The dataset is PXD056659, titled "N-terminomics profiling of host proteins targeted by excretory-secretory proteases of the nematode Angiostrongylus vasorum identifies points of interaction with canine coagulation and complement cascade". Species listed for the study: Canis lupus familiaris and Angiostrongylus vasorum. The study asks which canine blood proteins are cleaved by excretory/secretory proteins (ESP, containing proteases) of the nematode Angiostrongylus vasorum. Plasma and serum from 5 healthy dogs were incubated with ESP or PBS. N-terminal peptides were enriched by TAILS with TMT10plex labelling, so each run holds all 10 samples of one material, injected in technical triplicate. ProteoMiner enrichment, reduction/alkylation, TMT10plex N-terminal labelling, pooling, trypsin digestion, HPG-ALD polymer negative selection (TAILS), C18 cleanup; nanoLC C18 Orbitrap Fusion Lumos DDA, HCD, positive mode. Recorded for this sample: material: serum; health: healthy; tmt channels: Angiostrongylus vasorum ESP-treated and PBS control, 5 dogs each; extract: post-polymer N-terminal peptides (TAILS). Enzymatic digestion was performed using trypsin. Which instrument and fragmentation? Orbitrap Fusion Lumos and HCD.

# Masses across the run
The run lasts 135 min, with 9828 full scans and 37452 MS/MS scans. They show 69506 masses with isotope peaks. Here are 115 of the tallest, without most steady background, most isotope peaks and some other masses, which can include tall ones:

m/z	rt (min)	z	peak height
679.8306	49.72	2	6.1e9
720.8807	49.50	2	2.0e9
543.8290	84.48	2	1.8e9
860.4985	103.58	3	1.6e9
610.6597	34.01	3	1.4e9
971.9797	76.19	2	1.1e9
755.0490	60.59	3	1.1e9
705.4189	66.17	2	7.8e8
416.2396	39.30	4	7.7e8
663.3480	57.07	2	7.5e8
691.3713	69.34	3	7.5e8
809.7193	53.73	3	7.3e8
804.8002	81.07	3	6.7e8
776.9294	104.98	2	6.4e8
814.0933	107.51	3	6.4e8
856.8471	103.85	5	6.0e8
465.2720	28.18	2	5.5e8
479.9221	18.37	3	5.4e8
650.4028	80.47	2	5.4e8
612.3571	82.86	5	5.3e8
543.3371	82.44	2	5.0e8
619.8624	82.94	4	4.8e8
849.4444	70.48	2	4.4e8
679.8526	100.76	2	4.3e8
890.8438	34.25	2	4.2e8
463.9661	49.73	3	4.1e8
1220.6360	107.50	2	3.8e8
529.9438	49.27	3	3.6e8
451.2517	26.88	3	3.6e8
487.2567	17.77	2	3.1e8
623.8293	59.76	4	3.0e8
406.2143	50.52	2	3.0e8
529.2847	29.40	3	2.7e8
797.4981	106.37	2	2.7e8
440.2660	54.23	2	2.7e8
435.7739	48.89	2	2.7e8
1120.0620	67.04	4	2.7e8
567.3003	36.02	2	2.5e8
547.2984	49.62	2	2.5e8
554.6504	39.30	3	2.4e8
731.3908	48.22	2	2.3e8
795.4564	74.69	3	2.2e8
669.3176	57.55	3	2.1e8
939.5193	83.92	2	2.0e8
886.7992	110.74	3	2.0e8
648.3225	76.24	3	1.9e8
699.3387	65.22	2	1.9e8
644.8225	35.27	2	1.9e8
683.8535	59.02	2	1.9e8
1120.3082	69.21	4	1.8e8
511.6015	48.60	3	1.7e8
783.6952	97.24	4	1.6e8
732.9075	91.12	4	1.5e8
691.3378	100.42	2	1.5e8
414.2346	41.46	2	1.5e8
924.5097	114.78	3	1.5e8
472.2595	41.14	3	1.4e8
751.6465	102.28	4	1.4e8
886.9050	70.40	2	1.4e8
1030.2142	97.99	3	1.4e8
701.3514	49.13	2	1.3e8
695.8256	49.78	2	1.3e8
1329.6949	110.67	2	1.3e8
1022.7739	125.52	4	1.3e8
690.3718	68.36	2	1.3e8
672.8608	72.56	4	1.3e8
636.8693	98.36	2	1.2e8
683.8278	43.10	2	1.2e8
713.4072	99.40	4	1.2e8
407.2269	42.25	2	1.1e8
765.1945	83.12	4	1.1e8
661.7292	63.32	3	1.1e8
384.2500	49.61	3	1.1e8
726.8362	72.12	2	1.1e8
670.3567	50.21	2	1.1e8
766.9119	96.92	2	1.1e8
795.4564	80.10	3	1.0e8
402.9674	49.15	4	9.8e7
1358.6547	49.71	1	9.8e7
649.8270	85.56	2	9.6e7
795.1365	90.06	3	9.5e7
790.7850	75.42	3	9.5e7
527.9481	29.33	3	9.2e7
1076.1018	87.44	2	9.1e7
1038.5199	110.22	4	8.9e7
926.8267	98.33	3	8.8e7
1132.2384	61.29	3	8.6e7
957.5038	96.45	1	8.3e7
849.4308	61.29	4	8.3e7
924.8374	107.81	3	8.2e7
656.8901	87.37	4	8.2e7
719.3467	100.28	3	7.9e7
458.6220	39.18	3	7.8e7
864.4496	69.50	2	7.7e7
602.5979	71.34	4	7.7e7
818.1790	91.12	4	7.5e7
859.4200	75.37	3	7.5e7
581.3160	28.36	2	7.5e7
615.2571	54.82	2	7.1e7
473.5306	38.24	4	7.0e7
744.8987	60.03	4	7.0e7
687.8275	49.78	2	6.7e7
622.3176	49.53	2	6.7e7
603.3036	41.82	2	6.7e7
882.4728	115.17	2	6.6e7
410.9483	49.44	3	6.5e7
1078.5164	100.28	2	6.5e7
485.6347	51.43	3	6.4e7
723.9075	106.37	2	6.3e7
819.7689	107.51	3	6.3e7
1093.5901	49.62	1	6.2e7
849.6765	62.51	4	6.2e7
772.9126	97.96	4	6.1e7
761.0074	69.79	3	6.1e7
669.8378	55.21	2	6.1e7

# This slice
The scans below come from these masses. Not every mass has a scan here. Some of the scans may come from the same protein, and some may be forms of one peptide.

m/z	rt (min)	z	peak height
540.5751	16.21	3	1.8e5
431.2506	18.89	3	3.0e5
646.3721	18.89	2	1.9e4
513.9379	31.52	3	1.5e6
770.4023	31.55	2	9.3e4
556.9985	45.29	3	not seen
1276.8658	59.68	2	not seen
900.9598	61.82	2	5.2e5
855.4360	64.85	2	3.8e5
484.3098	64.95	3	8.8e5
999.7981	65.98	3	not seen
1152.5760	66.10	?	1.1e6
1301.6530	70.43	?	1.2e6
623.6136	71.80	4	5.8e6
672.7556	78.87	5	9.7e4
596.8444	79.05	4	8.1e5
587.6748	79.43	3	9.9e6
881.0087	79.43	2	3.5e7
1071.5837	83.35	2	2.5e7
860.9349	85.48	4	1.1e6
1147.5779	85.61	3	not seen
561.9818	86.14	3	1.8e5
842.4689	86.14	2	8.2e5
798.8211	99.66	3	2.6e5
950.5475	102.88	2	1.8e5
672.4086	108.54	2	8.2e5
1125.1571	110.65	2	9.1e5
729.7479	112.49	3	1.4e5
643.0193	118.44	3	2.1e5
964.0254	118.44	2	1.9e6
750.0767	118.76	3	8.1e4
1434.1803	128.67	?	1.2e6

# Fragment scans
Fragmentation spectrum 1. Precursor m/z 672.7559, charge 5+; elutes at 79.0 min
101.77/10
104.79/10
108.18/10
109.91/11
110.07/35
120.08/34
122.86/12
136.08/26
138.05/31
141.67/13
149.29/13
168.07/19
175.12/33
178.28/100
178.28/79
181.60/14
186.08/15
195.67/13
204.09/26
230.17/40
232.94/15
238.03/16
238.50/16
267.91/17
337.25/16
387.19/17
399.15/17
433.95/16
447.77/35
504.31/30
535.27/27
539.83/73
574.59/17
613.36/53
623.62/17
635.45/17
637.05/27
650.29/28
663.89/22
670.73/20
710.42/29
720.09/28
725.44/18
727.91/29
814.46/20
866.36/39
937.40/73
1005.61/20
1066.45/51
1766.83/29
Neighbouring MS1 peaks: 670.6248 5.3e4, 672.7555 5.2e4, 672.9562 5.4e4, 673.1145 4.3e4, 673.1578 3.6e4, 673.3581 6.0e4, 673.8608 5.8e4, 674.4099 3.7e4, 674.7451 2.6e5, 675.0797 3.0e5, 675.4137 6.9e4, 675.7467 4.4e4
Proposed sequence: [TMT6plex]-K[TMT6plex]C[Carbamidomethyl]FLAFTQPK[TMT6plex]TFHEASEDC[Carbamidomethyl]ISR
P(correct): 0.99
From: C-type lectin domain family 3 member B (CLEC3B, A0A8C0N269, Canis lupus)
Peak assignments: y8 = 937.40, b5²⁺ = 539.83, b6²⁺ = 613.36, y9 = 1066.45, tag ion = 230.17, y7 = 866.36, immonium H = 110.07, b3²⁺ = 447.77, immonium F = 120.08, y1 = 175.12, b4²⁺ = 504.31, b8²⁺ = 727.91, y5 = 650.29, y4 = 535.27, b10³⁺ = 637.05, b7²⁺ = 663.89, b11³⁺ = 670.73

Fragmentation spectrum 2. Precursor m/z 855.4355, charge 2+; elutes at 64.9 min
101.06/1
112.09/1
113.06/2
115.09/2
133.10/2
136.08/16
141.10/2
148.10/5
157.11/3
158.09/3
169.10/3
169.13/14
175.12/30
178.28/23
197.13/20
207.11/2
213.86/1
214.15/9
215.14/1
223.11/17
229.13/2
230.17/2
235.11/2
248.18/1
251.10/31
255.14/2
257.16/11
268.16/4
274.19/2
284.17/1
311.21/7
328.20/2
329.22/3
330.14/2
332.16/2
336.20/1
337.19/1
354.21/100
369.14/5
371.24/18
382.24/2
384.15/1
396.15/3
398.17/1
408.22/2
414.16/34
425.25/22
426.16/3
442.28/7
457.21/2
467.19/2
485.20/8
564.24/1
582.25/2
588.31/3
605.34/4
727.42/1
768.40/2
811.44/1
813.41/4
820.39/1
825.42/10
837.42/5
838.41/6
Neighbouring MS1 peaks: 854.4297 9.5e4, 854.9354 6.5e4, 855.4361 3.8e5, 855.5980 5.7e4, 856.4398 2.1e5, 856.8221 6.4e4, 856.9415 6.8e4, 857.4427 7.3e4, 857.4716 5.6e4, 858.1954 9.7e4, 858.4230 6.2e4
Proposed sequence: [TMT6plex]-GC[Carbamidomethyl]VGQPNYAYPVR
P(correct): 0.65
From: Papilin (PAPLN, A0A8C0S0Q6, Canis lupus), if the peptide is right
Peak assignments: y3-NH3 = 354.21, y1 = 175.12, y3 = 371.24, immonium Y = 136.08, y2-NH3 = 257.16, y5 = 605.34, y1-NH3 = 158.09, y1-H2O = 157.11, y5-NH3 = 588.31, y2 = 274.19, y6 = 768.40, tag ion = 230.17, AYP internal = 332.16, YAY internal = 398.17, immonium R-NH3 = 112.09

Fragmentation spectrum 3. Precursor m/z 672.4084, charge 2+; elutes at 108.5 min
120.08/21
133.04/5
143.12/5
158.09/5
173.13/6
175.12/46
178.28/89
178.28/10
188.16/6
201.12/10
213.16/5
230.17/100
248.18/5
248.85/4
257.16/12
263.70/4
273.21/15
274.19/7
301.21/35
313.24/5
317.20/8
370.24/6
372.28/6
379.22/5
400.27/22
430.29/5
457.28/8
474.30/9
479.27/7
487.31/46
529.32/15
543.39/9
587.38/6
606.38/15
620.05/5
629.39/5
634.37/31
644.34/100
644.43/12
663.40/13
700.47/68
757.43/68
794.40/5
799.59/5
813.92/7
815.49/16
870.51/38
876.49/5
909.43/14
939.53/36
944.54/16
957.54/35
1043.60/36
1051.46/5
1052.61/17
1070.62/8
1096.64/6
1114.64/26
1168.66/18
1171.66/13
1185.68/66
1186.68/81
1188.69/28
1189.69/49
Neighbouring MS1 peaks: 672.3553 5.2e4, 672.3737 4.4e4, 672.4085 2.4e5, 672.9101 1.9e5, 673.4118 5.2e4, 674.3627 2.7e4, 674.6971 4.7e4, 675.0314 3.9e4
Proposed sequence: [TMT6plex]-AVEDIISLVR
P(correct): 0.99
From: MACPF domain-containing protein (A0A8C0RAW4, Canis lupus)
Peak assignments: tag ion = 230.17, b4 = 644.34, y6 = 700.47, b5 = 757.43, y1 = 175.12, b6 = 870.51, b7-H2O = 939.53, y9 = 1043.60, b7 = 957.54, b1 = 301.21, b2 = 400.27, b8-H2O = 1052.61, y8 = 944.54, y7 = 815.49, b3 = 529.32, a1 = 273.21, p-H2O²⁺ = 663.40, y2-NH3 = 257.16, IS internal = 201.12, y4 = 474.30, y4-NH3 = 457.28, b8 = 1070.62, y2 = 274.19, IS-CO internal = 173.13, a2 = 372.28, y5 = 587.38, y3-NH3 = 370.24, y1-NH3 = 158.09, LV internal = 213.16

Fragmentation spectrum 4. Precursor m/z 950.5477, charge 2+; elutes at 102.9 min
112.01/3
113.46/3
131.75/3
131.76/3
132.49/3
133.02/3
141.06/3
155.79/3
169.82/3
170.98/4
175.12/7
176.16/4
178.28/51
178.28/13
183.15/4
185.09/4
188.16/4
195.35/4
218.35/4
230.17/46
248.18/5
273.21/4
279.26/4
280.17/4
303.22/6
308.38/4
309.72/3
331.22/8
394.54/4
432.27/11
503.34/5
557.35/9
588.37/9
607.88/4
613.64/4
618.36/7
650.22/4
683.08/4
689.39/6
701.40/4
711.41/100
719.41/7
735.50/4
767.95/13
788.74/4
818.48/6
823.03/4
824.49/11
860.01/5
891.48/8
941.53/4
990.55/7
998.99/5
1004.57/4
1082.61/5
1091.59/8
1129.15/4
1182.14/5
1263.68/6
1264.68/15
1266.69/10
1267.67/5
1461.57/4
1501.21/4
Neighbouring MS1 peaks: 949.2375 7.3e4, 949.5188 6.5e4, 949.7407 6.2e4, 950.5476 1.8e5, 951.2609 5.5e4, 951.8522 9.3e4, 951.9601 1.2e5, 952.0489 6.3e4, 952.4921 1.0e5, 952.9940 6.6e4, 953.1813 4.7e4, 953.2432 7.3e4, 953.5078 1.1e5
Proposed sequence: [TMT6plex]-TTVSTVK[TMT6plex]MDILAY
P(correct): 0.99
From: Glutathione peroxidase (GPX3, A0A8C0RBQ1, Canis lupus)
Peak assignments: b9²⁺ = 711.41, tag ion = 230.17, b10²⁺ = 767.95, b2 = 432.27, b11²⁺ = 824.49, b7²⁺ = 588.37, b1 = 331.22, b5 = 719.41, b4 = 618.36, a1 = 303.22, b6 = 818.48, b12²⁺ = 860.01, y7 = 1082.61, a3 = 503.34, b5-H2O = 701.40

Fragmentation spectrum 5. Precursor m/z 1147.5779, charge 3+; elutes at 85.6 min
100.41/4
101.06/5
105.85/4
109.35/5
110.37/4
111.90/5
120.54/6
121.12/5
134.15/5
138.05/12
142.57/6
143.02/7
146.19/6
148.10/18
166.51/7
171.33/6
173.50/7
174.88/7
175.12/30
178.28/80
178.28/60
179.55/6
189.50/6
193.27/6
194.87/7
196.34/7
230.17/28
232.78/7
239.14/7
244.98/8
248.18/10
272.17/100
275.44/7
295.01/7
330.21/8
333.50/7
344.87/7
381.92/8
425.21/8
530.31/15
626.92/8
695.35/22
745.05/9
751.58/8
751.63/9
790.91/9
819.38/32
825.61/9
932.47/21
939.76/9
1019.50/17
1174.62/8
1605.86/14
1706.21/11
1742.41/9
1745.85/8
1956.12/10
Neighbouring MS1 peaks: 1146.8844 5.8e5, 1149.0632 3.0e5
Proposed sequence: [TMT6plex]-SVNC[Carbamidomethyl]EISC[Carbamidomethyl]EQQPPC[Carbamidomethyl]FPLK[TMT6plex]IPPNDPR
P(correct): 0.90
From: Myeloperoxidase (MPO, A0A8C0N2J5, Canis lupus)
Peak assignments: y2 = 272.17, b5 = 819.38, y1 = 175.12, tag ion = 230.17, y6 = 695.35, b6 = 932.47, b7 = 1019.50, b3 = 530.31

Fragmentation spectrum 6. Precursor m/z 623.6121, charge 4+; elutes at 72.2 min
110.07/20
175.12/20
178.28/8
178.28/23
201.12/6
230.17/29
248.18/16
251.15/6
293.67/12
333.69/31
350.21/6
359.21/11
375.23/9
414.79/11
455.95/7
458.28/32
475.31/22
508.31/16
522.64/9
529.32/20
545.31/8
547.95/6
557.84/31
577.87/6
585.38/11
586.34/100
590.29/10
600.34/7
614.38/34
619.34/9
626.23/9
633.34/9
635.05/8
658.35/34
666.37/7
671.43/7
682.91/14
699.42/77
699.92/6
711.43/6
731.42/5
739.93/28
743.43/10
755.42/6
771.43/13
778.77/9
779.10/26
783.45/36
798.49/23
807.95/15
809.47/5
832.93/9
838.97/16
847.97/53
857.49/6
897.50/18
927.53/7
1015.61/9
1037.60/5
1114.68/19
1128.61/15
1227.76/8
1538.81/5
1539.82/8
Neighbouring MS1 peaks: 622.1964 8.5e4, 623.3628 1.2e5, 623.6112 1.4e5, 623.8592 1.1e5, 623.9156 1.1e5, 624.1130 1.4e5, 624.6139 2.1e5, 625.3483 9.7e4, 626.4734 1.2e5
Proposed sequence: [TMT6plex]-EVQLVEYGGELVK[TMT6plex]PGGSLR with an M+3 precursor
P(correct): 0.99
From: Ig-like domain-containing protein (A0A8I3PTN6, Canis lupus)
Peak assignments: b3 = 586.34, b4 = 699.42, b2 = 458.28, tag ion = 230.17, b5 = 798.49, y1 = 175.12, b1 = 359.21, y3 = 375.23, a4 = 671.43, b6 = 927.53, y12²⁺ = 699.92

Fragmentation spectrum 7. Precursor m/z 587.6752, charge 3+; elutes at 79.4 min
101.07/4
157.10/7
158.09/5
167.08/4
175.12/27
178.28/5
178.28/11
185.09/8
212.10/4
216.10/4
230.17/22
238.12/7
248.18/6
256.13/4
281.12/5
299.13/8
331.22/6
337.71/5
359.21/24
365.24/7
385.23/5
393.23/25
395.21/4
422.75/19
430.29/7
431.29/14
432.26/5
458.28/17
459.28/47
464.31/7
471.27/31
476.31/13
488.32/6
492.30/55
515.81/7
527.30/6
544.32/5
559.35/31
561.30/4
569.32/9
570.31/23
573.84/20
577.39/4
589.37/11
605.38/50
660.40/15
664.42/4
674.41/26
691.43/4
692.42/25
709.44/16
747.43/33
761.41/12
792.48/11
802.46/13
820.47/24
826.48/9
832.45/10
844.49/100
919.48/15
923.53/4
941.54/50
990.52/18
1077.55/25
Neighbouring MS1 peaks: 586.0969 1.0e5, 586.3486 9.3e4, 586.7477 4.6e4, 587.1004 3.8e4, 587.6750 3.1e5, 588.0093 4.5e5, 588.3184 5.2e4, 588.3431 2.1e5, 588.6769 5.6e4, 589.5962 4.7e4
Proposed sequence: [TMT6plex]-YVLSQPPSATVTLR
P(correct): 0.99
From: Ig-like domain-containing protein (A0A8C0P237, Canis lupus)
Peak assignments: y8 = 844.49, b2 = 492.30, y9 = 941.54, b3 = 605.38, y7 = 747.43, y9²⁺ = 471.27, y1 = 175.12, b4-H2O = 674.41, b4 = 692.42, b1 = 393.23, b5 = 820.47, y11-NH3²⁺ = 570.31, tag ion = 230.17, y8²⁺ = 422.75, y6 = 660.40, b5-H2O = 802.46, a5 = 792.48, y5 = 589.37, y8-H2O = 826.48, PS internal = 185.09, PS-CO internal = 157.10, a2 = 464.31, PSA-H2O internal = 238.12, a1 = 365.24, y4 = 488.32, y1-NH3 = 158.09, PS-H2O internal = 167.08, PSA internal = 256.13, immonium Q = 101.07, y9-H2O = 923.53, a4 = 664.42, SQ internal = 216.10, a3 = 577.39

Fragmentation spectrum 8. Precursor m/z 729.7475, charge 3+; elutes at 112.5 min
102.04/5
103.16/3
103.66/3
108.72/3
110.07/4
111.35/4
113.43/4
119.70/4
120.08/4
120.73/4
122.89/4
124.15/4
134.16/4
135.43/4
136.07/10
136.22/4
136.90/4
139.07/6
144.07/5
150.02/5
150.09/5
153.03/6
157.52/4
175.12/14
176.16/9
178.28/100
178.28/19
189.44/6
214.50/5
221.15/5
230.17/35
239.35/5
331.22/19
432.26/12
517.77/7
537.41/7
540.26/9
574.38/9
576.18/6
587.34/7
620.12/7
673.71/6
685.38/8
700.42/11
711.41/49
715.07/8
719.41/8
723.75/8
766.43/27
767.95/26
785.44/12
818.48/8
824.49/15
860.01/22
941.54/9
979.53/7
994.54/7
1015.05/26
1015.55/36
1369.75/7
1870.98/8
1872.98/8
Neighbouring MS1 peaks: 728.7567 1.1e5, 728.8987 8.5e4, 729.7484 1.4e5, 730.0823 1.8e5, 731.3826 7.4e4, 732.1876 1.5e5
Compared with scan 4, this peptide measures about 287.14 Da heavier. Recurring here: that scan's b1, b2, b5, b6, b9²⁺, b10²⁺, b11²⁺ and b12²⁺. Shifted by that mass: scan 4's y7 to 1369.75 (y9 here).
Proposed sequence: [TMT6plex]-TTVSTVK[TMT6plex]MDILAYMR
P(correct): 0.99
From: Glutathione peroxidase (GPX3, A0A8C0RBQ1, Canis lupus)
Peak assignments: b9²⁺ = 711.41, tag ion = 230.17, y6 = 766.43, b10²⁺ = 767.95, b12²⁺ = 860.01, b1 = 331.22, b11²⁺ = 824.49, y1 = 175.12, y11²⁺ = 785.44, b2 = 432.26, immonium Y = 136.07, y4 = 540.26, b13²⁺ = 941.54, b5 = 719.41, y9²⁺ = 685.38, b6 = 818.48, p-H2O³⁺ = 723.75, y9 = 1369.75

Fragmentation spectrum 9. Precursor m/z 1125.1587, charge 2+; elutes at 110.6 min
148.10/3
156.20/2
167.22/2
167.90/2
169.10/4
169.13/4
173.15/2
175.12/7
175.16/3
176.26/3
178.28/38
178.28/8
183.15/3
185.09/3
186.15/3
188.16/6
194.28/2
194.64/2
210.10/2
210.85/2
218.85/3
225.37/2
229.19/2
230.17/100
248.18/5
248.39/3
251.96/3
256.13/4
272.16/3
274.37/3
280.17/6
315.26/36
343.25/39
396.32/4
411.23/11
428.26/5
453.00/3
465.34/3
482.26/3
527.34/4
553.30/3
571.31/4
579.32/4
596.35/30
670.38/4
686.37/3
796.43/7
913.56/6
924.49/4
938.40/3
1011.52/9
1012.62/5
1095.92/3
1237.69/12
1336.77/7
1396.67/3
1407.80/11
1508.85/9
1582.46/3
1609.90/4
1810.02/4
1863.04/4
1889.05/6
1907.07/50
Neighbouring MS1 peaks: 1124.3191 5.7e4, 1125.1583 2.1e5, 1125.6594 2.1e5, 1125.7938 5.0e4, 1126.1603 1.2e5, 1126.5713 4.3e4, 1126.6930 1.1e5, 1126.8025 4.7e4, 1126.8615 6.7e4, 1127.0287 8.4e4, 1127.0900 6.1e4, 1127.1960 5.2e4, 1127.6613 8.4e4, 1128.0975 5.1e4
Proposed sequence: [TMT6plex]-IPSLTTAVLLSQAEPAPVGR
P(correct): 0.99
From: Hepatocyte growth factor activator serine proteases (HGFAC, Q6QNF4, Canis lupus)
Peak assignments: tag ion = 230.17, y19 = 1907.07, b1 = 343.25, a1 = 315.26, y6 = 596.35, y12 = 1237.69, y4-NH3 = 411.23, y14 = 1407.80, y10 = 1011.52, y15 = 1508.85, y8 = 796.43, y1 = 175.12, y13 = 1336.77, b7 = 913.56, y19-H2O = 1889.05, b8 = 1012.62, y4 = 428.26, b3 = 527.34, y16 = 1609.90, PA internal = 169.10, y18 = 1810.02, y6-NH3 = 579.32, PSLTTA internal = 571.31, y9 = 924.49, PS internal = 185.09, TAV internal = 272.16

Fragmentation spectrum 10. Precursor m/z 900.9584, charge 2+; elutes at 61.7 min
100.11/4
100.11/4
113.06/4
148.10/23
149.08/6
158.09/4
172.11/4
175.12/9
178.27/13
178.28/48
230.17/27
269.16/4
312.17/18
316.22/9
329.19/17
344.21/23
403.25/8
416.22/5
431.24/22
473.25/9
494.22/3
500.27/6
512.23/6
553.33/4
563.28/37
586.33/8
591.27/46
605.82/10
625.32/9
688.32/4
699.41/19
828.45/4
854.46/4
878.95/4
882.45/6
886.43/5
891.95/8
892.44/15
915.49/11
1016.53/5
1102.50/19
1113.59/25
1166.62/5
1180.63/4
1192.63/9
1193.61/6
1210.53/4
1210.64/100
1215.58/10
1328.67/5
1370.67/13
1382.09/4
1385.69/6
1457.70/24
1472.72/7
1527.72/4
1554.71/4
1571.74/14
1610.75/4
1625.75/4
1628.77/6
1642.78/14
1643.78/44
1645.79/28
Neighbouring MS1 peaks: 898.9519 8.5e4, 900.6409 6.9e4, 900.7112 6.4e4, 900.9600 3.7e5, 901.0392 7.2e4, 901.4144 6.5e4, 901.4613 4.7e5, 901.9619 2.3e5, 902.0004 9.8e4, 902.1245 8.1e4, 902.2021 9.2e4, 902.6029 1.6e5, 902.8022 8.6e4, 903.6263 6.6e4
Proposed sequence: [TMT6plex]-NSC[Carbamidomethyl]PPTSELLGSPGR
P(correct): 0.99
From: Glutathione peroxidase (GPX3, A0A8C0RBQ1, Canis lupus)
Peak assignments: y12 = 1210.64, b3 = 591.27, a3 = 563.28, tag ion = 230.17, y11 = 1113.59, y14 = 1457.70, b1 = 344.21, b2 = 431.24, b8 = 1102.50, y7 = 699.41, y3-NH3 = 312.17, y3 = 329.19, p-NH3²⁺ = 892.44, y13 = 1370.67, y9 = 915.49, b9 = 1215.58, y12²⁺ = 605.82, y1 = 175.12, a1 = 316.22, y5 = 473.25, PPTSEL internal = 625.32, y12-H2O = 1192.63, y6 = 586.33, a2 = 403.25, p-H2O²⁺ = 891.95, b12 = 1472.72, y12-NH3 = 1193.61, b11 = 1385.69, PPTSE internal = 512.23, b6 = 886.43, y10 = 1016.53, b10 = 1328.67, y4 = 416.22, b4 = 688.32, y1-NH3 = 158.09, y8 = 828.45

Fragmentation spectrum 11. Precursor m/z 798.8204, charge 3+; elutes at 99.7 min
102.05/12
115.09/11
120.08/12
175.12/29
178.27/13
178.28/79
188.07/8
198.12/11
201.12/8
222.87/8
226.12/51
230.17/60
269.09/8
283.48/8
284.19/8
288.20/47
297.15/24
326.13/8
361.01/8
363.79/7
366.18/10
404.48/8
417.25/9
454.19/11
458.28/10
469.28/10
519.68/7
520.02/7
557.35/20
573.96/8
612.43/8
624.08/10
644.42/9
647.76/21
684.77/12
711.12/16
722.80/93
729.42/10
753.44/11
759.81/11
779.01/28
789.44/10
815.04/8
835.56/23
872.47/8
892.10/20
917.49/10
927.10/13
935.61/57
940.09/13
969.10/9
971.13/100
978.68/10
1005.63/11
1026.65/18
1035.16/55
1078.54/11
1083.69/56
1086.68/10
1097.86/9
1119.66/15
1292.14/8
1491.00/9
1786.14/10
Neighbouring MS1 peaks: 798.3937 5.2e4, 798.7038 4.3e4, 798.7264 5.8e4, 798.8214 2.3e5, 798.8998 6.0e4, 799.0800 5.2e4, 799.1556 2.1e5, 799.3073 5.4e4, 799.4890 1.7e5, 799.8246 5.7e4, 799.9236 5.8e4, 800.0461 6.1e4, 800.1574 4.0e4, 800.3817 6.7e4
Proposed sequence: [Acetyl]-GEPQASLLLK[TMT6plex]K[TMT6plex]QLAELR
P(correct): 0.99
From: E2 ubiquitin-conjugating enzyme (ACOC_LOCUS7869, A0A0R3PR13, Angiostrongylus costaricensis)
Peak assignments: y13²⁺ = 971.13, y15³⁺ = 722.80, tag ion = 230.17, y12²⁺ = 935.61, y15²⁺ = 1083.69, y14²⁺ = 1035.16, y2 = 288.20, y1 = 175.12, y9²⁺ = 779.01, PQA internal = 297.15, y10²⁺ = 835.56, y11²⁺ = 892.10, y14-NH3²⁺ = 1026.65, y12-NH3²⁺ = 927.10, immonium E = 102.05, b4 = 454.19, y7 = 1086.68, y6 = 729.42, y3 = 417.25, b3 = 326.13

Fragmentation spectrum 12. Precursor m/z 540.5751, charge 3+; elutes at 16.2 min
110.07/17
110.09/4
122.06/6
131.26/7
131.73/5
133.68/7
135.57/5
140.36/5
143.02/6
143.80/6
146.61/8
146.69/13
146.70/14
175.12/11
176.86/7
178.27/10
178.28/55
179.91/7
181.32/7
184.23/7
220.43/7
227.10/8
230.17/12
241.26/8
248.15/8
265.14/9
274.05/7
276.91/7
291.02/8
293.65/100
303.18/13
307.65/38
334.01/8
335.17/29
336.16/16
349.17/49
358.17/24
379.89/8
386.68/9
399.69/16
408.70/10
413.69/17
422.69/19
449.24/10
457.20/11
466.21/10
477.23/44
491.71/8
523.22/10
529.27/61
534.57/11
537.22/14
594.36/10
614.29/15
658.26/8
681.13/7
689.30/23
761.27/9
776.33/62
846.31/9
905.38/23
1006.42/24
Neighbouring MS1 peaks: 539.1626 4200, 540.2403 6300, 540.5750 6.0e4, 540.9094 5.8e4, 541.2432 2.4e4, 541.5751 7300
Proposed sequence: [TMT6plex]-SC[Carbamidomethyl]HTESC[Carbamidomethyl]PEGAR
P(correct): 0.99
From: Papilin (PAPLN, A0A8C0S0Q6, Canis lupus)
Peak assignments: y7 = 776.33, y5 = 529.27, b4-H2O²⁺ = 349.17, b2 = 477.23, b3²⁺ = 307.65, b4²⁺ = 358.17, y9 = 1006.42, y6 = 689.30, y8 = 905.38, b5²⁺ = 422.69, immonium H = 110.07, b5-H2O²⁺ = 413.69, b3 = 614.29, b7-H2O²⁺ = 537.22, y3 = 303.18, tag ion = 230.17, b6-H2O²⁺ = 457.20, y1 = 175.12, p-H2O³⁺ = 534.57, a2 = 449.24, b6²⁺ = 466.21, y5²⁺ = 265.14, PE internal = 227.10

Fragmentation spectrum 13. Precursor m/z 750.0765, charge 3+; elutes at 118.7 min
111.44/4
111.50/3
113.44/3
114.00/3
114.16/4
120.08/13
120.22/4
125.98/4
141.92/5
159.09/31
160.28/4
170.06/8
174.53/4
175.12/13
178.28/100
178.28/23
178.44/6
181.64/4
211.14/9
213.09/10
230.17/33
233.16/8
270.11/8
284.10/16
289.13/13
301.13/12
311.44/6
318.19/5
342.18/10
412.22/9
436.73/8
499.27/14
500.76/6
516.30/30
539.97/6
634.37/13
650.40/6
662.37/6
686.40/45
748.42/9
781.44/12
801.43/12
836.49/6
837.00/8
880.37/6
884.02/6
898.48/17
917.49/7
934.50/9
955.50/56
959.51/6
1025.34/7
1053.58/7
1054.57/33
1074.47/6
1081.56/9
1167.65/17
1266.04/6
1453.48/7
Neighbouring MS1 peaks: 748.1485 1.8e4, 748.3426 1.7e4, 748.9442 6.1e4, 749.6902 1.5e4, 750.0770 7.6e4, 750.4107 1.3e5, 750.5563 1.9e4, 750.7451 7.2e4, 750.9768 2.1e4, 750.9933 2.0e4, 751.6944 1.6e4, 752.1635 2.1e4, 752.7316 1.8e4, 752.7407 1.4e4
Proposed sequence: WNFEK[TMT6plex]FLVGPDGIPIMR
P(correct): 0.99
From: Glutathione peroxidase (GPX3, A0A8C0RBQ1, Canis lupus)
Peak assignments: y9 = 955.50, y6 = 686.40, y10 = 1054.57, tag ion = 230.17, immonium W = 159.09, y4 = 516.30, y11 = 1167.65, y8 = 898.48, b2-NH3 = 284.10, y4-NH3 = 499.27, y2-NH3 = 289.13, y1 = 175.12, FEK[TMT6plex] internal = 634.37, immonium F = 120.08, b2 = 301.13, y7 = 801.43, FEK[TMT6plex]F internal = 781.44, PD internal = 213.09, PIM internal = 342.18, b5 = 934.50, IP internal = 211.14, NFEK[TMT6plex] internal = 748.42, b6 = 1081.56, y13²⁺ 13C = 837.00, GPD internal = 270.11, y13²⁺ = 836.49

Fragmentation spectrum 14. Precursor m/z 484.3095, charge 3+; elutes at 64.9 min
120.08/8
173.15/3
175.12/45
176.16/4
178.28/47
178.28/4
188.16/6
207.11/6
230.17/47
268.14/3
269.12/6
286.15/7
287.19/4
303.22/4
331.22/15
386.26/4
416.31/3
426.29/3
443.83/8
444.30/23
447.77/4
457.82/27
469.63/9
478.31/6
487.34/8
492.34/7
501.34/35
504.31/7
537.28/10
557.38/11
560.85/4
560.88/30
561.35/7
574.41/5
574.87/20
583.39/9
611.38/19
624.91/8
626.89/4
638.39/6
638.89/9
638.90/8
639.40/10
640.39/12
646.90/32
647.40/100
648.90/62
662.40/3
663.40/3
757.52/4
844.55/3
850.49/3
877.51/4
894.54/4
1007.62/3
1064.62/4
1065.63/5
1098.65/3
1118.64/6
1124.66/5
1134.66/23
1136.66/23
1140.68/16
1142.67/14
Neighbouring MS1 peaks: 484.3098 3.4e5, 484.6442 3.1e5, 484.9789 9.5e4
Proposed sequence: [TMT6plex]-TLIK[TMT6plex]SFQR
P(correct): 0.99
From: Ig-like domain-containing protein (A0A8I3NNP1, Canis lupus)
Peak assignments: tag ion = 230.17, y1 = 175.12, b5²⁺ = 501.34, b4²⁺ = 457.82, b2 = 444.30, b6²⁺ = 574.87, b1 = 331.22, b3 = 557.38, y4 = 537.28, b7²⁺ 13C = 639.40, immonium F = 120.08, b7²⁺ = 638.90, b5-H2O²⁺ = 492.34, y2-NH3 = 286.15, y6²⁺ = 504.31, p-H2O³⁺ = 478.31, a1 = 303.22, y7²⁺ = 560.85, y5 = 894.54, y5-NH3 = 877.51, y5²⁺ = 447.77, y6 = 1007.62, a2 = 416.31, b2-H2O = 426.29

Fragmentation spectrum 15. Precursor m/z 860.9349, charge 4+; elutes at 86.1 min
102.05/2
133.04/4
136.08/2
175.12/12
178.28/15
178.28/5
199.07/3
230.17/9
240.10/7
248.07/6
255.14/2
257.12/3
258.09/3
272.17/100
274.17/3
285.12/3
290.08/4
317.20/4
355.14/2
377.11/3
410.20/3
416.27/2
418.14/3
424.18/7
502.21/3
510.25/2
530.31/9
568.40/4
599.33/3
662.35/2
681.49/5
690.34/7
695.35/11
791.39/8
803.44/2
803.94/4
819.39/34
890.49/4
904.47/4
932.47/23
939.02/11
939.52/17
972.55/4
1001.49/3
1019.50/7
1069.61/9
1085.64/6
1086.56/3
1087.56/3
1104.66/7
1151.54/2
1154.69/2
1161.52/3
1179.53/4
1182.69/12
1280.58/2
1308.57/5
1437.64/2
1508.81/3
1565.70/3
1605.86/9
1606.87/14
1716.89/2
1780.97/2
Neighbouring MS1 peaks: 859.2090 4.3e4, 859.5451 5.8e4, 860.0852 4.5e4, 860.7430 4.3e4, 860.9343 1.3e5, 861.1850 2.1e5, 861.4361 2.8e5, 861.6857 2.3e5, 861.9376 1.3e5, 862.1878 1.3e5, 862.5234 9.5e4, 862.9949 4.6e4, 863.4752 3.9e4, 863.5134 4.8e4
The same neutral mass as scan 5, in a different charge state and at about the same time. Shared peaks include that scan's b3, b5, b6, b7, y1, y2 and y6.
Proposed sequence: [TMT6plex]-SVNC[Carbamidomethyl]EISC[Carbamidomethyl]EQQPPC[Carbamidomethyl]FPLK[TMT6plex]IPPNDPR
P(correct): 0.99
From: Myeloperoxidase (MPO, A0A8C0N2J5, Canis lupus)
Peak assignments: y2 = 272.17, b5 = 819.39, b6 = 932.47, y14²⁺ 13C = 939.52, y1 = 175.12, y6 = 695.35, y14²⁺ = 939.02, b3 = 530.31, tag ion = 230.17, a5 = 791.39, b7 = 1019.50, PPND internal = 424.18, b4 = 690.34, SC[Carbamidomethyl] internal = 248.07, b9 = 1308.57, PLK[TMT6plex]I internal = 681.49, C[Carbamidomethyl]E internal = 290.08, PLK[TMT6plex] internal = 568.40, y13²⁺ = 890.49, PC[Carbamidomethyl]FPLK[TMT6plex] internal = 972.55, a6 = 904.47, b1 = 317.20, b8 = 1179.53, immonium C(cam) = 133.04, b7-H2O = 1001.49, PPC[Carbamidomethyl]F internal = 502.21, SC[Carbamidomethyl]E internal = 377.11, b8-H2O = 1161.52, QQ internal = 257.12, PC[Carbamidomethyl] internal = 258.09, C[Carbamidomethyl]EQ internal = 418.14, immonium E = 102.05, b2 = 416.27, a9 = 1280.58, y2-NH3 = 255.14, PPC[Carbamidomethyl] internal = 355.14, a8 = 1151.54, a4 = 662.35

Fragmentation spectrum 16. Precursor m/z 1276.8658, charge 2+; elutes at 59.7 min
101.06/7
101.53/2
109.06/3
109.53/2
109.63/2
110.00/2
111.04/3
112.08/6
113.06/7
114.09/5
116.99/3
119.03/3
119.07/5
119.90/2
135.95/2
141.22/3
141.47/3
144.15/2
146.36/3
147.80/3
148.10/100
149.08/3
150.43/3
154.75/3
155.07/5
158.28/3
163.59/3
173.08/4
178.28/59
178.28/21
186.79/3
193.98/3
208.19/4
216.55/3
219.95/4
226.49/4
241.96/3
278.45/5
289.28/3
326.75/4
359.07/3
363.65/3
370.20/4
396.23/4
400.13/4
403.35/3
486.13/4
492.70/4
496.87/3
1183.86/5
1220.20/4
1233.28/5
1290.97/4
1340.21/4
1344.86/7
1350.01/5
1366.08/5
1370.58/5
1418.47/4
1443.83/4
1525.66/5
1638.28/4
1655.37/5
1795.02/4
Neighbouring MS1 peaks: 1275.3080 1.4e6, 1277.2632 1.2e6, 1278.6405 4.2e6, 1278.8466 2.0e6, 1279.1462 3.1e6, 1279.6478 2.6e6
Proposed sequence: unknown

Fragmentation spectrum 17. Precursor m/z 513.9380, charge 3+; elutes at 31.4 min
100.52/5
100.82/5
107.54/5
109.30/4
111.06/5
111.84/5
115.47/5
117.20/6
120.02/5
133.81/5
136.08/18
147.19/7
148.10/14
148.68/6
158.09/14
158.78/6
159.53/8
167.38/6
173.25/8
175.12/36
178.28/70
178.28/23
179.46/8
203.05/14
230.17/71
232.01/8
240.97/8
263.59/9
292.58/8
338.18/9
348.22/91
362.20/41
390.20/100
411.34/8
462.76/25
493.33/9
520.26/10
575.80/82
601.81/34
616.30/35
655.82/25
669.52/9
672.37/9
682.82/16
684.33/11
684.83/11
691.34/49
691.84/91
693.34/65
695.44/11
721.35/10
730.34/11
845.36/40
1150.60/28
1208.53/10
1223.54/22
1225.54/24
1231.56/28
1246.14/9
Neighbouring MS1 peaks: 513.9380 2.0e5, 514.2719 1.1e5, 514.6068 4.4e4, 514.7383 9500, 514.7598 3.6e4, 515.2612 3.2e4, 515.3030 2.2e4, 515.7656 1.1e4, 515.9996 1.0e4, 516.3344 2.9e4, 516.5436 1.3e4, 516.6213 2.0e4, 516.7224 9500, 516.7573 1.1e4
Proposed sequence: [TMT6plex]-C[Carbamidomethyl]PENDK[TMT6plex]YR
P(correct): 0.99
From: Myeloperoxidase (MPO, A0A8C0N2J5, Canis lupus)
Peak assignments: b1 = 390.20, y3²⁺ = 348.22, y7²⁺ = 575.80, tag ion = 230.17, a1 = 362.20, b5 = 845.36, y1 = 175.12, b3 = 616.30, b6²⁺ = 601.81, y7 = 1150.60, y5²⁺ = 462.76, immonium Y = 136.08, y1-NH3 = 158.09, b4 = 730.34, y3 = 695.44, y2 = 338.18

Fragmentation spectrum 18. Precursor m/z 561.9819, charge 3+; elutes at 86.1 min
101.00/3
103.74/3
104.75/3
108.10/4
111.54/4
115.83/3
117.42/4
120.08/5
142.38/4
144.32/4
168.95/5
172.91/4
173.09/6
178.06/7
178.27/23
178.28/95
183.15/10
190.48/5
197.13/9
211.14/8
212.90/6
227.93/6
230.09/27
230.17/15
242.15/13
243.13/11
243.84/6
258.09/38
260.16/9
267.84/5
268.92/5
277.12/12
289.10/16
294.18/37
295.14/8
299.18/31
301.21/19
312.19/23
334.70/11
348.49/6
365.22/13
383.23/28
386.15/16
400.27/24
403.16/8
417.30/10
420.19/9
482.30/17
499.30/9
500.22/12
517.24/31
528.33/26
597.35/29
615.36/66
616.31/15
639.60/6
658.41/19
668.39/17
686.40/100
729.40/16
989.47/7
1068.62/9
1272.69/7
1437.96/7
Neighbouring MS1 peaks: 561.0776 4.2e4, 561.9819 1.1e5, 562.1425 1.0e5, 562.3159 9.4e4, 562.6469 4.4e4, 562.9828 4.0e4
Proposed sequence: [TMT6plex]-AVQSAPITAVPC[Carbamidomethyl]QL
P(correct): 0.99
From: MACPF domain-containing protein (A0A8C0RAW4, Canis lupus)
Peak assignments: b5 = 686.40, b4 = 615.36, PIT-H2O internal = 294.18, y4 = 517.24, b4-H2O = 597.35, APIT internal = 383.23, b3 = 528.33, b2 = 400.27, PIT internal = 312.19, b1 = 301.21, a5 = 658.41, b5-H2O = 668.39, PITAV internal = 482.30, PC[Carbamidomethyl]Q internal = 386.15, y5 = 616.31, tag ion = 230.17, y2-H2O = 242.15, y4-NH3 = 500.22, y2-NH3 = 243.13, y2 = 260.16, b9 = 1068.62, y3 = 420.19, y3-NH3 = 403.16

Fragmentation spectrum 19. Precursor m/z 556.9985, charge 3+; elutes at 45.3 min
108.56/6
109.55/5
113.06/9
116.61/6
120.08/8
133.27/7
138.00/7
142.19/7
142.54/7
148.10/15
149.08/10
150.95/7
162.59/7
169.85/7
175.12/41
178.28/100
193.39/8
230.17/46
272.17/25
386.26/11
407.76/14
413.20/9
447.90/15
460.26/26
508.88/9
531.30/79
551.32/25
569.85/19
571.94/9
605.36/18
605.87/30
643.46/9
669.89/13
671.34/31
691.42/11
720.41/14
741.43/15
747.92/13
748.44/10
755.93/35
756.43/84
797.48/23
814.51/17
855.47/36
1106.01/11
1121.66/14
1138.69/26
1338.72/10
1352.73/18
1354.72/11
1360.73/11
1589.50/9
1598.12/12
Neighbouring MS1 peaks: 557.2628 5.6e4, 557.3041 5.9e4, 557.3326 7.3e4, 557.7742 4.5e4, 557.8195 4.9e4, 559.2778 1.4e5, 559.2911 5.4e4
Proposed sequence: [TMT6plex]-TEAPLNPK[TMT6plex]ANR
P(correct): 0.99
From: Actin, cytoplasmic 1 (ACTB, O18840, Canis lupus)
Peak assignments: b3 = 531.30, tag ion = 230.17, y1 = 175.12, b6 = 855.47, b2 = 460.26, y8 = 1138.69, p-NH3³⁺ = 551.32, y5-NH3 = 797.48, y8²⁺ = 569.85, y9²⁺ = 605.36, y5 = 814.51, b5 = 741.43, y8-NH3 = 1121.66, y5²⁺ = 407.76, y10²⁺ = 669.89

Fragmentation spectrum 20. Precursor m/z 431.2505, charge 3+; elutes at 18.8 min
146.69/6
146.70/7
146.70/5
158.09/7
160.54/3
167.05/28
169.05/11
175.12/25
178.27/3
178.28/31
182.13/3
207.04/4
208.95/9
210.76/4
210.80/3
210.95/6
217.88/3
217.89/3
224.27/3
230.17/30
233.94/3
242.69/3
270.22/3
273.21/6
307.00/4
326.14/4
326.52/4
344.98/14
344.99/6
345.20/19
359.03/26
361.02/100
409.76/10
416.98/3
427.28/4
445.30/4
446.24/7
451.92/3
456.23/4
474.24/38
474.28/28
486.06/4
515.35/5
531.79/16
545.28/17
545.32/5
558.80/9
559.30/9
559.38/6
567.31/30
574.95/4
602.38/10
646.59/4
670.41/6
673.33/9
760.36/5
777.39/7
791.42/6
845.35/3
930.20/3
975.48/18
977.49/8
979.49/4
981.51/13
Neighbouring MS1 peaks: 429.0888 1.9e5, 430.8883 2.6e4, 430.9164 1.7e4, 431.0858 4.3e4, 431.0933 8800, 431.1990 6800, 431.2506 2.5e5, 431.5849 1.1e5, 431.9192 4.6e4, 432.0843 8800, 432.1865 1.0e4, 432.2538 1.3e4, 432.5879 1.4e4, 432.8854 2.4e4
Proposed sequence: [TMT6plex]-DEAQSK[TMT6plex]R
P(correct): 0.99
From: Actin, cytoplasmic 1 (ACTB, O18840, Canis lupus)
Peak assignments: b2 = 474.24, tag ion = 230.17, y6²⁺ = 474.28, y1 = 175.12, b1 = 345.20, b3 = 545.28, y5²⁺ = 409.76, y3-NH3 = 602.38, b4 = 673.33, a2 = 446.24, y1-NH3 = 158.09, y2-NH3 = 515.35, b5 = 760.36, b2-H2O = 456.23

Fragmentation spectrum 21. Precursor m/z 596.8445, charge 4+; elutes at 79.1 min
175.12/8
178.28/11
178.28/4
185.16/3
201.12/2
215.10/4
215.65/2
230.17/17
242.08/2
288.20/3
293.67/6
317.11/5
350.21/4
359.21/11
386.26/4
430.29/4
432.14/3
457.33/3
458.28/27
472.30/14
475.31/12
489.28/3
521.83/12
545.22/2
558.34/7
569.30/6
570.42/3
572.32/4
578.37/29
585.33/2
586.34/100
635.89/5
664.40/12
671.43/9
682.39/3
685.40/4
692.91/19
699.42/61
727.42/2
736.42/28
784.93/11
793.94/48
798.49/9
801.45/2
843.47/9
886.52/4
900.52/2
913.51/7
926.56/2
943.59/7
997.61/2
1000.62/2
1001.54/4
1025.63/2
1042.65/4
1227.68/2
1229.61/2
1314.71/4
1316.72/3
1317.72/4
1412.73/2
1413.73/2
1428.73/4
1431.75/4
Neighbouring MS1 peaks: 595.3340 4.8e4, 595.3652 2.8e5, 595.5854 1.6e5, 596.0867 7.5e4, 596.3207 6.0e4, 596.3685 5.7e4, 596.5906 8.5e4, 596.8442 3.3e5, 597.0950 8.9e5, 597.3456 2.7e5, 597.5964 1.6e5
Proposed sequence: [TMT6plex]-EVQLVDSGGDLVK[TMT6plex]PGGSLR
P(correct): 0.75
Peak assignments: b3 = 586.34, b4 = 699.42, y14²⁺ = 793.94, y9²⁺ = 578.37, y13²⁺ = 736.42, b2 = 458.28, y12²⁺ = 692.91, tag ion = 230.17, y7²⁺ = 472.30, y8²⁺ = 521.83, y11²⁺ = 664.40, y14-H2O²⁺ = 784.93, b1 = 359.21, y15²⁺ = 843.47, a4 = 671.43, b5 = 798.49, y1 = 175.12, b6 = 913.51, y7 = 943.59, a3 = 558.34, y10²⁺ = 635.89, DSGG internal = 317.11, y8 = 1042.65, VD internal = 215.10, a2 = 430.29, VK[TMT6plex] internal = 457.33, y5 = 489.28, LVK[TMT6plex] internal = 570.42, b4-NH3 = 682.39, y2 = 288.20, y7-NH3 = 926.56, y13-H2O²⁺ = 727.42, b10 = 1229.61, y8-NH3 = 1025.63, SL internal = 201.12

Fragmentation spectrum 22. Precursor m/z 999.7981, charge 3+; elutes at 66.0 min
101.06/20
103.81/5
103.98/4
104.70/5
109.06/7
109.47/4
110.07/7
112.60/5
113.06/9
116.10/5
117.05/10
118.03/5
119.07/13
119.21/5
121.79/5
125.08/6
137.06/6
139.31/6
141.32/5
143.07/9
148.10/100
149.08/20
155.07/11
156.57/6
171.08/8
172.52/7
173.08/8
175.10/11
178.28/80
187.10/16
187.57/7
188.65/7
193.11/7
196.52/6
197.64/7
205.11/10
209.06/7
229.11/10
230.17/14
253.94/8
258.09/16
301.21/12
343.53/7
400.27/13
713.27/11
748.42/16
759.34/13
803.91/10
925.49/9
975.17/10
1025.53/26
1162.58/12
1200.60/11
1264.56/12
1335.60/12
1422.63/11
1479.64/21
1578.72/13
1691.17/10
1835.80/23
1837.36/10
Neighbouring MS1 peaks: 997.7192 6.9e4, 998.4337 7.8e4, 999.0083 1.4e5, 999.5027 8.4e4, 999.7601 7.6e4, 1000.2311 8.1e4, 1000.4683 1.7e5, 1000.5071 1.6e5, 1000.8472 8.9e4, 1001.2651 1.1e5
Proposed sequence: [TMT6plex]-AVYGQYGGHPC[Carbamidomethyl]VGSAFETQPC[Carbamidomethyl]EPTR
P(correct): 0.90
From: Complement component C7 (C7, A0A8P0T2K7, Canis lupus)
Peak assignments: b8 = 1025.53, y16 = 1835.80, y13 = 1479.64, b5 = 748.42, tag ion = 230.17, y6 = 759.34, b2 = 400.27, y14 = 1578.72, y11 = 1335.60, y10 = 1264.56, b1 = 301.21, b9 = 1162.58, y12 = 1422.63, immonium H = 110.07

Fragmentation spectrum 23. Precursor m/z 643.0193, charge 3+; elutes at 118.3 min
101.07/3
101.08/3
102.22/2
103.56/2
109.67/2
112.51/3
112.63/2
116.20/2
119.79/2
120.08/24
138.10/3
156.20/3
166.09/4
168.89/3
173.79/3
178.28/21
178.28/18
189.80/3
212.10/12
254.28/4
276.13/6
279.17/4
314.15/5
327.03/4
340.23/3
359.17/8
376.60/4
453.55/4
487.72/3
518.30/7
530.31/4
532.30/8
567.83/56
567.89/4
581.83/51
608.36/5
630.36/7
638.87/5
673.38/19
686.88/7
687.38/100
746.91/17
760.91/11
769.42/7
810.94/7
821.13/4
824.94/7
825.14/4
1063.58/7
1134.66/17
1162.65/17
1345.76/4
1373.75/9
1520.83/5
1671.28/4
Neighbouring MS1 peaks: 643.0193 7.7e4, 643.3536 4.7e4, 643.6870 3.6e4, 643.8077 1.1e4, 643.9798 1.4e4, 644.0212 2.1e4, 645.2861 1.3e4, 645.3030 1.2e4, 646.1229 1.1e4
Proposed sequence: [TMT6plex]-YVRPGGGFVPNFQLF
P(correct): 0.99
From: Glutathione peroxidase (GPX3, A0A8C0RBQ1, Canis lupus)
Peak assignments: b11²⁺ = 687.38, b9²⁺ = 581.83, immonium F = 120.08, b9 = 1162.65, a9 = 1134.66, PN internal = 212.10, b12²⁺ = 760.91, b11 = 1373.75, b8²⁺ = 532.30, PNF internal = 359.17, b13²⁺ = 824.94, b10²⁺ = 630.36, b8 = 1063.58, FQ internal = 276.13, a11 = 1345.76, y1 = 166.09, y2 = 279.17, immonium Q = 101.07

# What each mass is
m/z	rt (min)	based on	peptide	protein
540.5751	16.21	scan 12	[TMT6plex]-SC[Carbamidomethyl]HTESC[Carbamidomethyl]PEGAR	PAPLN
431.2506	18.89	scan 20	[TMT6plex]-DEAQSK[TMT6plex]R	ACTB
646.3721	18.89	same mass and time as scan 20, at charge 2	[TMT6plex]-DEAQSK[TMT6plex]R	ACTB
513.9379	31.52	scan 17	[TMT6plex]-C[Carbamidomethyl]PENDK[TMT6plex]YR	MPO
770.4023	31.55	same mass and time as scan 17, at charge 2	[TMT6plex]-C[Carbamidomethyl]PENDK[TMT6plex]YR	MPO
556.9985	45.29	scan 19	[TMT6plex]-TEAPLNPK[TMT6plex]ANR	ACTB
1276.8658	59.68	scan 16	no label	-
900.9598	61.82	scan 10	[TMT6plex]-NSC[Carbamidomethyl]PPTSELLGSPGR	GPX3
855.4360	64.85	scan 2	[TMT6plex]-GC[Carbamidomethyl]VGQPNYAYPVR (uncertain)	PAPLN, if the peptide is right
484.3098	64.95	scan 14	[TMT6plex]-TLIK[TMT6plex]SFQR	Ig-like domain-containing protein (A0A8I3NNP1)
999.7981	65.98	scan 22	[TMT6plex]-AVYGQYGGHPC[Carbamidomethyl]VGSAFETQPC[Carbamidomethyl]EPTR	Complement component C7 (A0A8P0T2K7)
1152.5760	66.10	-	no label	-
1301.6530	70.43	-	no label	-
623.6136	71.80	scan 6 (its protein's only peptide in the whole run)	[TMT6plex]-EVQLVEYGGELVK[TMT6plex]PGGSLR with an M+3 precursor	Ig-like domain-containing protein (A0A8I3PTN6) (rests on one peptide)
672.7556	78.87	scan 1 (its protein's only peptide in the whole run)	[TMT6plex]-K[TMT6plex]C[Carbamidomethyl]FLAFTQPK[TMT6plex]TFHEASEDC[Carbamidomethyl]ISR	CLEC3B (rests on one peptide)
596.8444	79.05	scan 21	[TMT6plex]-EVQLVDSGGDLVK[TMT6plex]PGGSLR (uncertain)	-
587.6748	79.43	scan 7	[TMT6plex]-YVLSQPPSATVTLR	Ig-like domain-containing protein (A0A8C0P237)
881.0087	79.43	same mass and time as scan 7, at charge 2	[TMT6plex]-YVLSQPPSATVTLR	Ig-like domain-containing protein (A0A8C0P237)
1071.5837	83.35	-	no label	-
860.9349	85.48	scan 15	[TMT6plex]-SVNC[Carbamidomethyl]EISC[Carbamidomethyl]EQQPPC[Carbamidomethyl]FPLK[TMT6plex]IPPNDPR	MPO
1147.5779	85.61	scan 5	[TMT6plex]-SVNC[Carbamidomethyl]EISC[Carbamidomethyl]EQQPPC[Carbamidomethyl]FPLK[TMT6plex]IPPNDPR	MPO
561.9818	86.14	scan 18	[TMT6plex]-AVQSAPITAVPC[Carbamidomethyl]QL	MACPF domain-containing protein (A0A8C0RAW4)
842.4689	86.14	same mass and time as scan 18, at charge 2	[TMT6plex]-AVQSAPITAVPC[Carbamidomethyl]QL	MACPF domain-containing protein (A0A8C0RAW4)
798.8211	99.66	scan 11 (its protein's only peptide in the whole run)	[Acetyl]-GEPQASLLLK[TMT6plex]K[TMT6plex]QLAELR	E2 ubiquitin-conjugating enzyme (A0A0R3PR13) (rests on one peptide)
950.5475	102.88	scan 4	[TMT6plex]-TTVSTVK[TMT6plex]MDILAY	GPX3
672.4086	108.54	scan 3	[TMT6plex]-AVEDIISLVR	MACPF domain-containing protein (A0A8C0RAW4)
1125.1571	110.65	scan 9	[TMT6plex]-IPSLTTAVLLSQAEPAPVGR	HGFAC
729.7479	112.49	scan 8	[TMT6plex]-TTVSTVK[TMT6plex]MDILAYMR	GPX3
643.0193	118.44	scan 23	[TMT6plex]-YVRPGGGFVPNFQLF	GPX3
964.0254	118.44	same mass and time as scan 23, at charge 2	[TMT6plex]-YVRPGGGFVPNFQLF	GPX3
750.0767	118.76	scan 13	WNFEK[TMT6plex]FLVGPDGIPIMR	GPX3
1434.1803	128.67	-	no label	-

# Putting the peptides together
- Scans 3 and 18: 2 peptides of MACPF domain-containing protein (A0A8C0RAW4, Canis lupus). These scans cover residues 31-44 and 420-429 of its 589 residues.
- Scans 4, 8, 10, 13 and 23: 5 peptides of Glutathione peroxidase (GPX3, A0A8C0RBQ1, Canis lupus). These scans cover residues 120-134, 153-167, 180-196 and 201-215 of its 225 residues.
- Scans 5, 15 and 17: 2 peptides of Myeloperoxidase (MPO, A0A8C0N2J5, Canis lupus). These scans cover residues 175-182 and 286-310 of its 753 residues.
- Scans 19 and 20: 2 peptides of Actin, cytoplasmic 1 (ACTB, O18840, Canis lupus). These scans cover residues 56-62 and 106-116 of its 375 residues.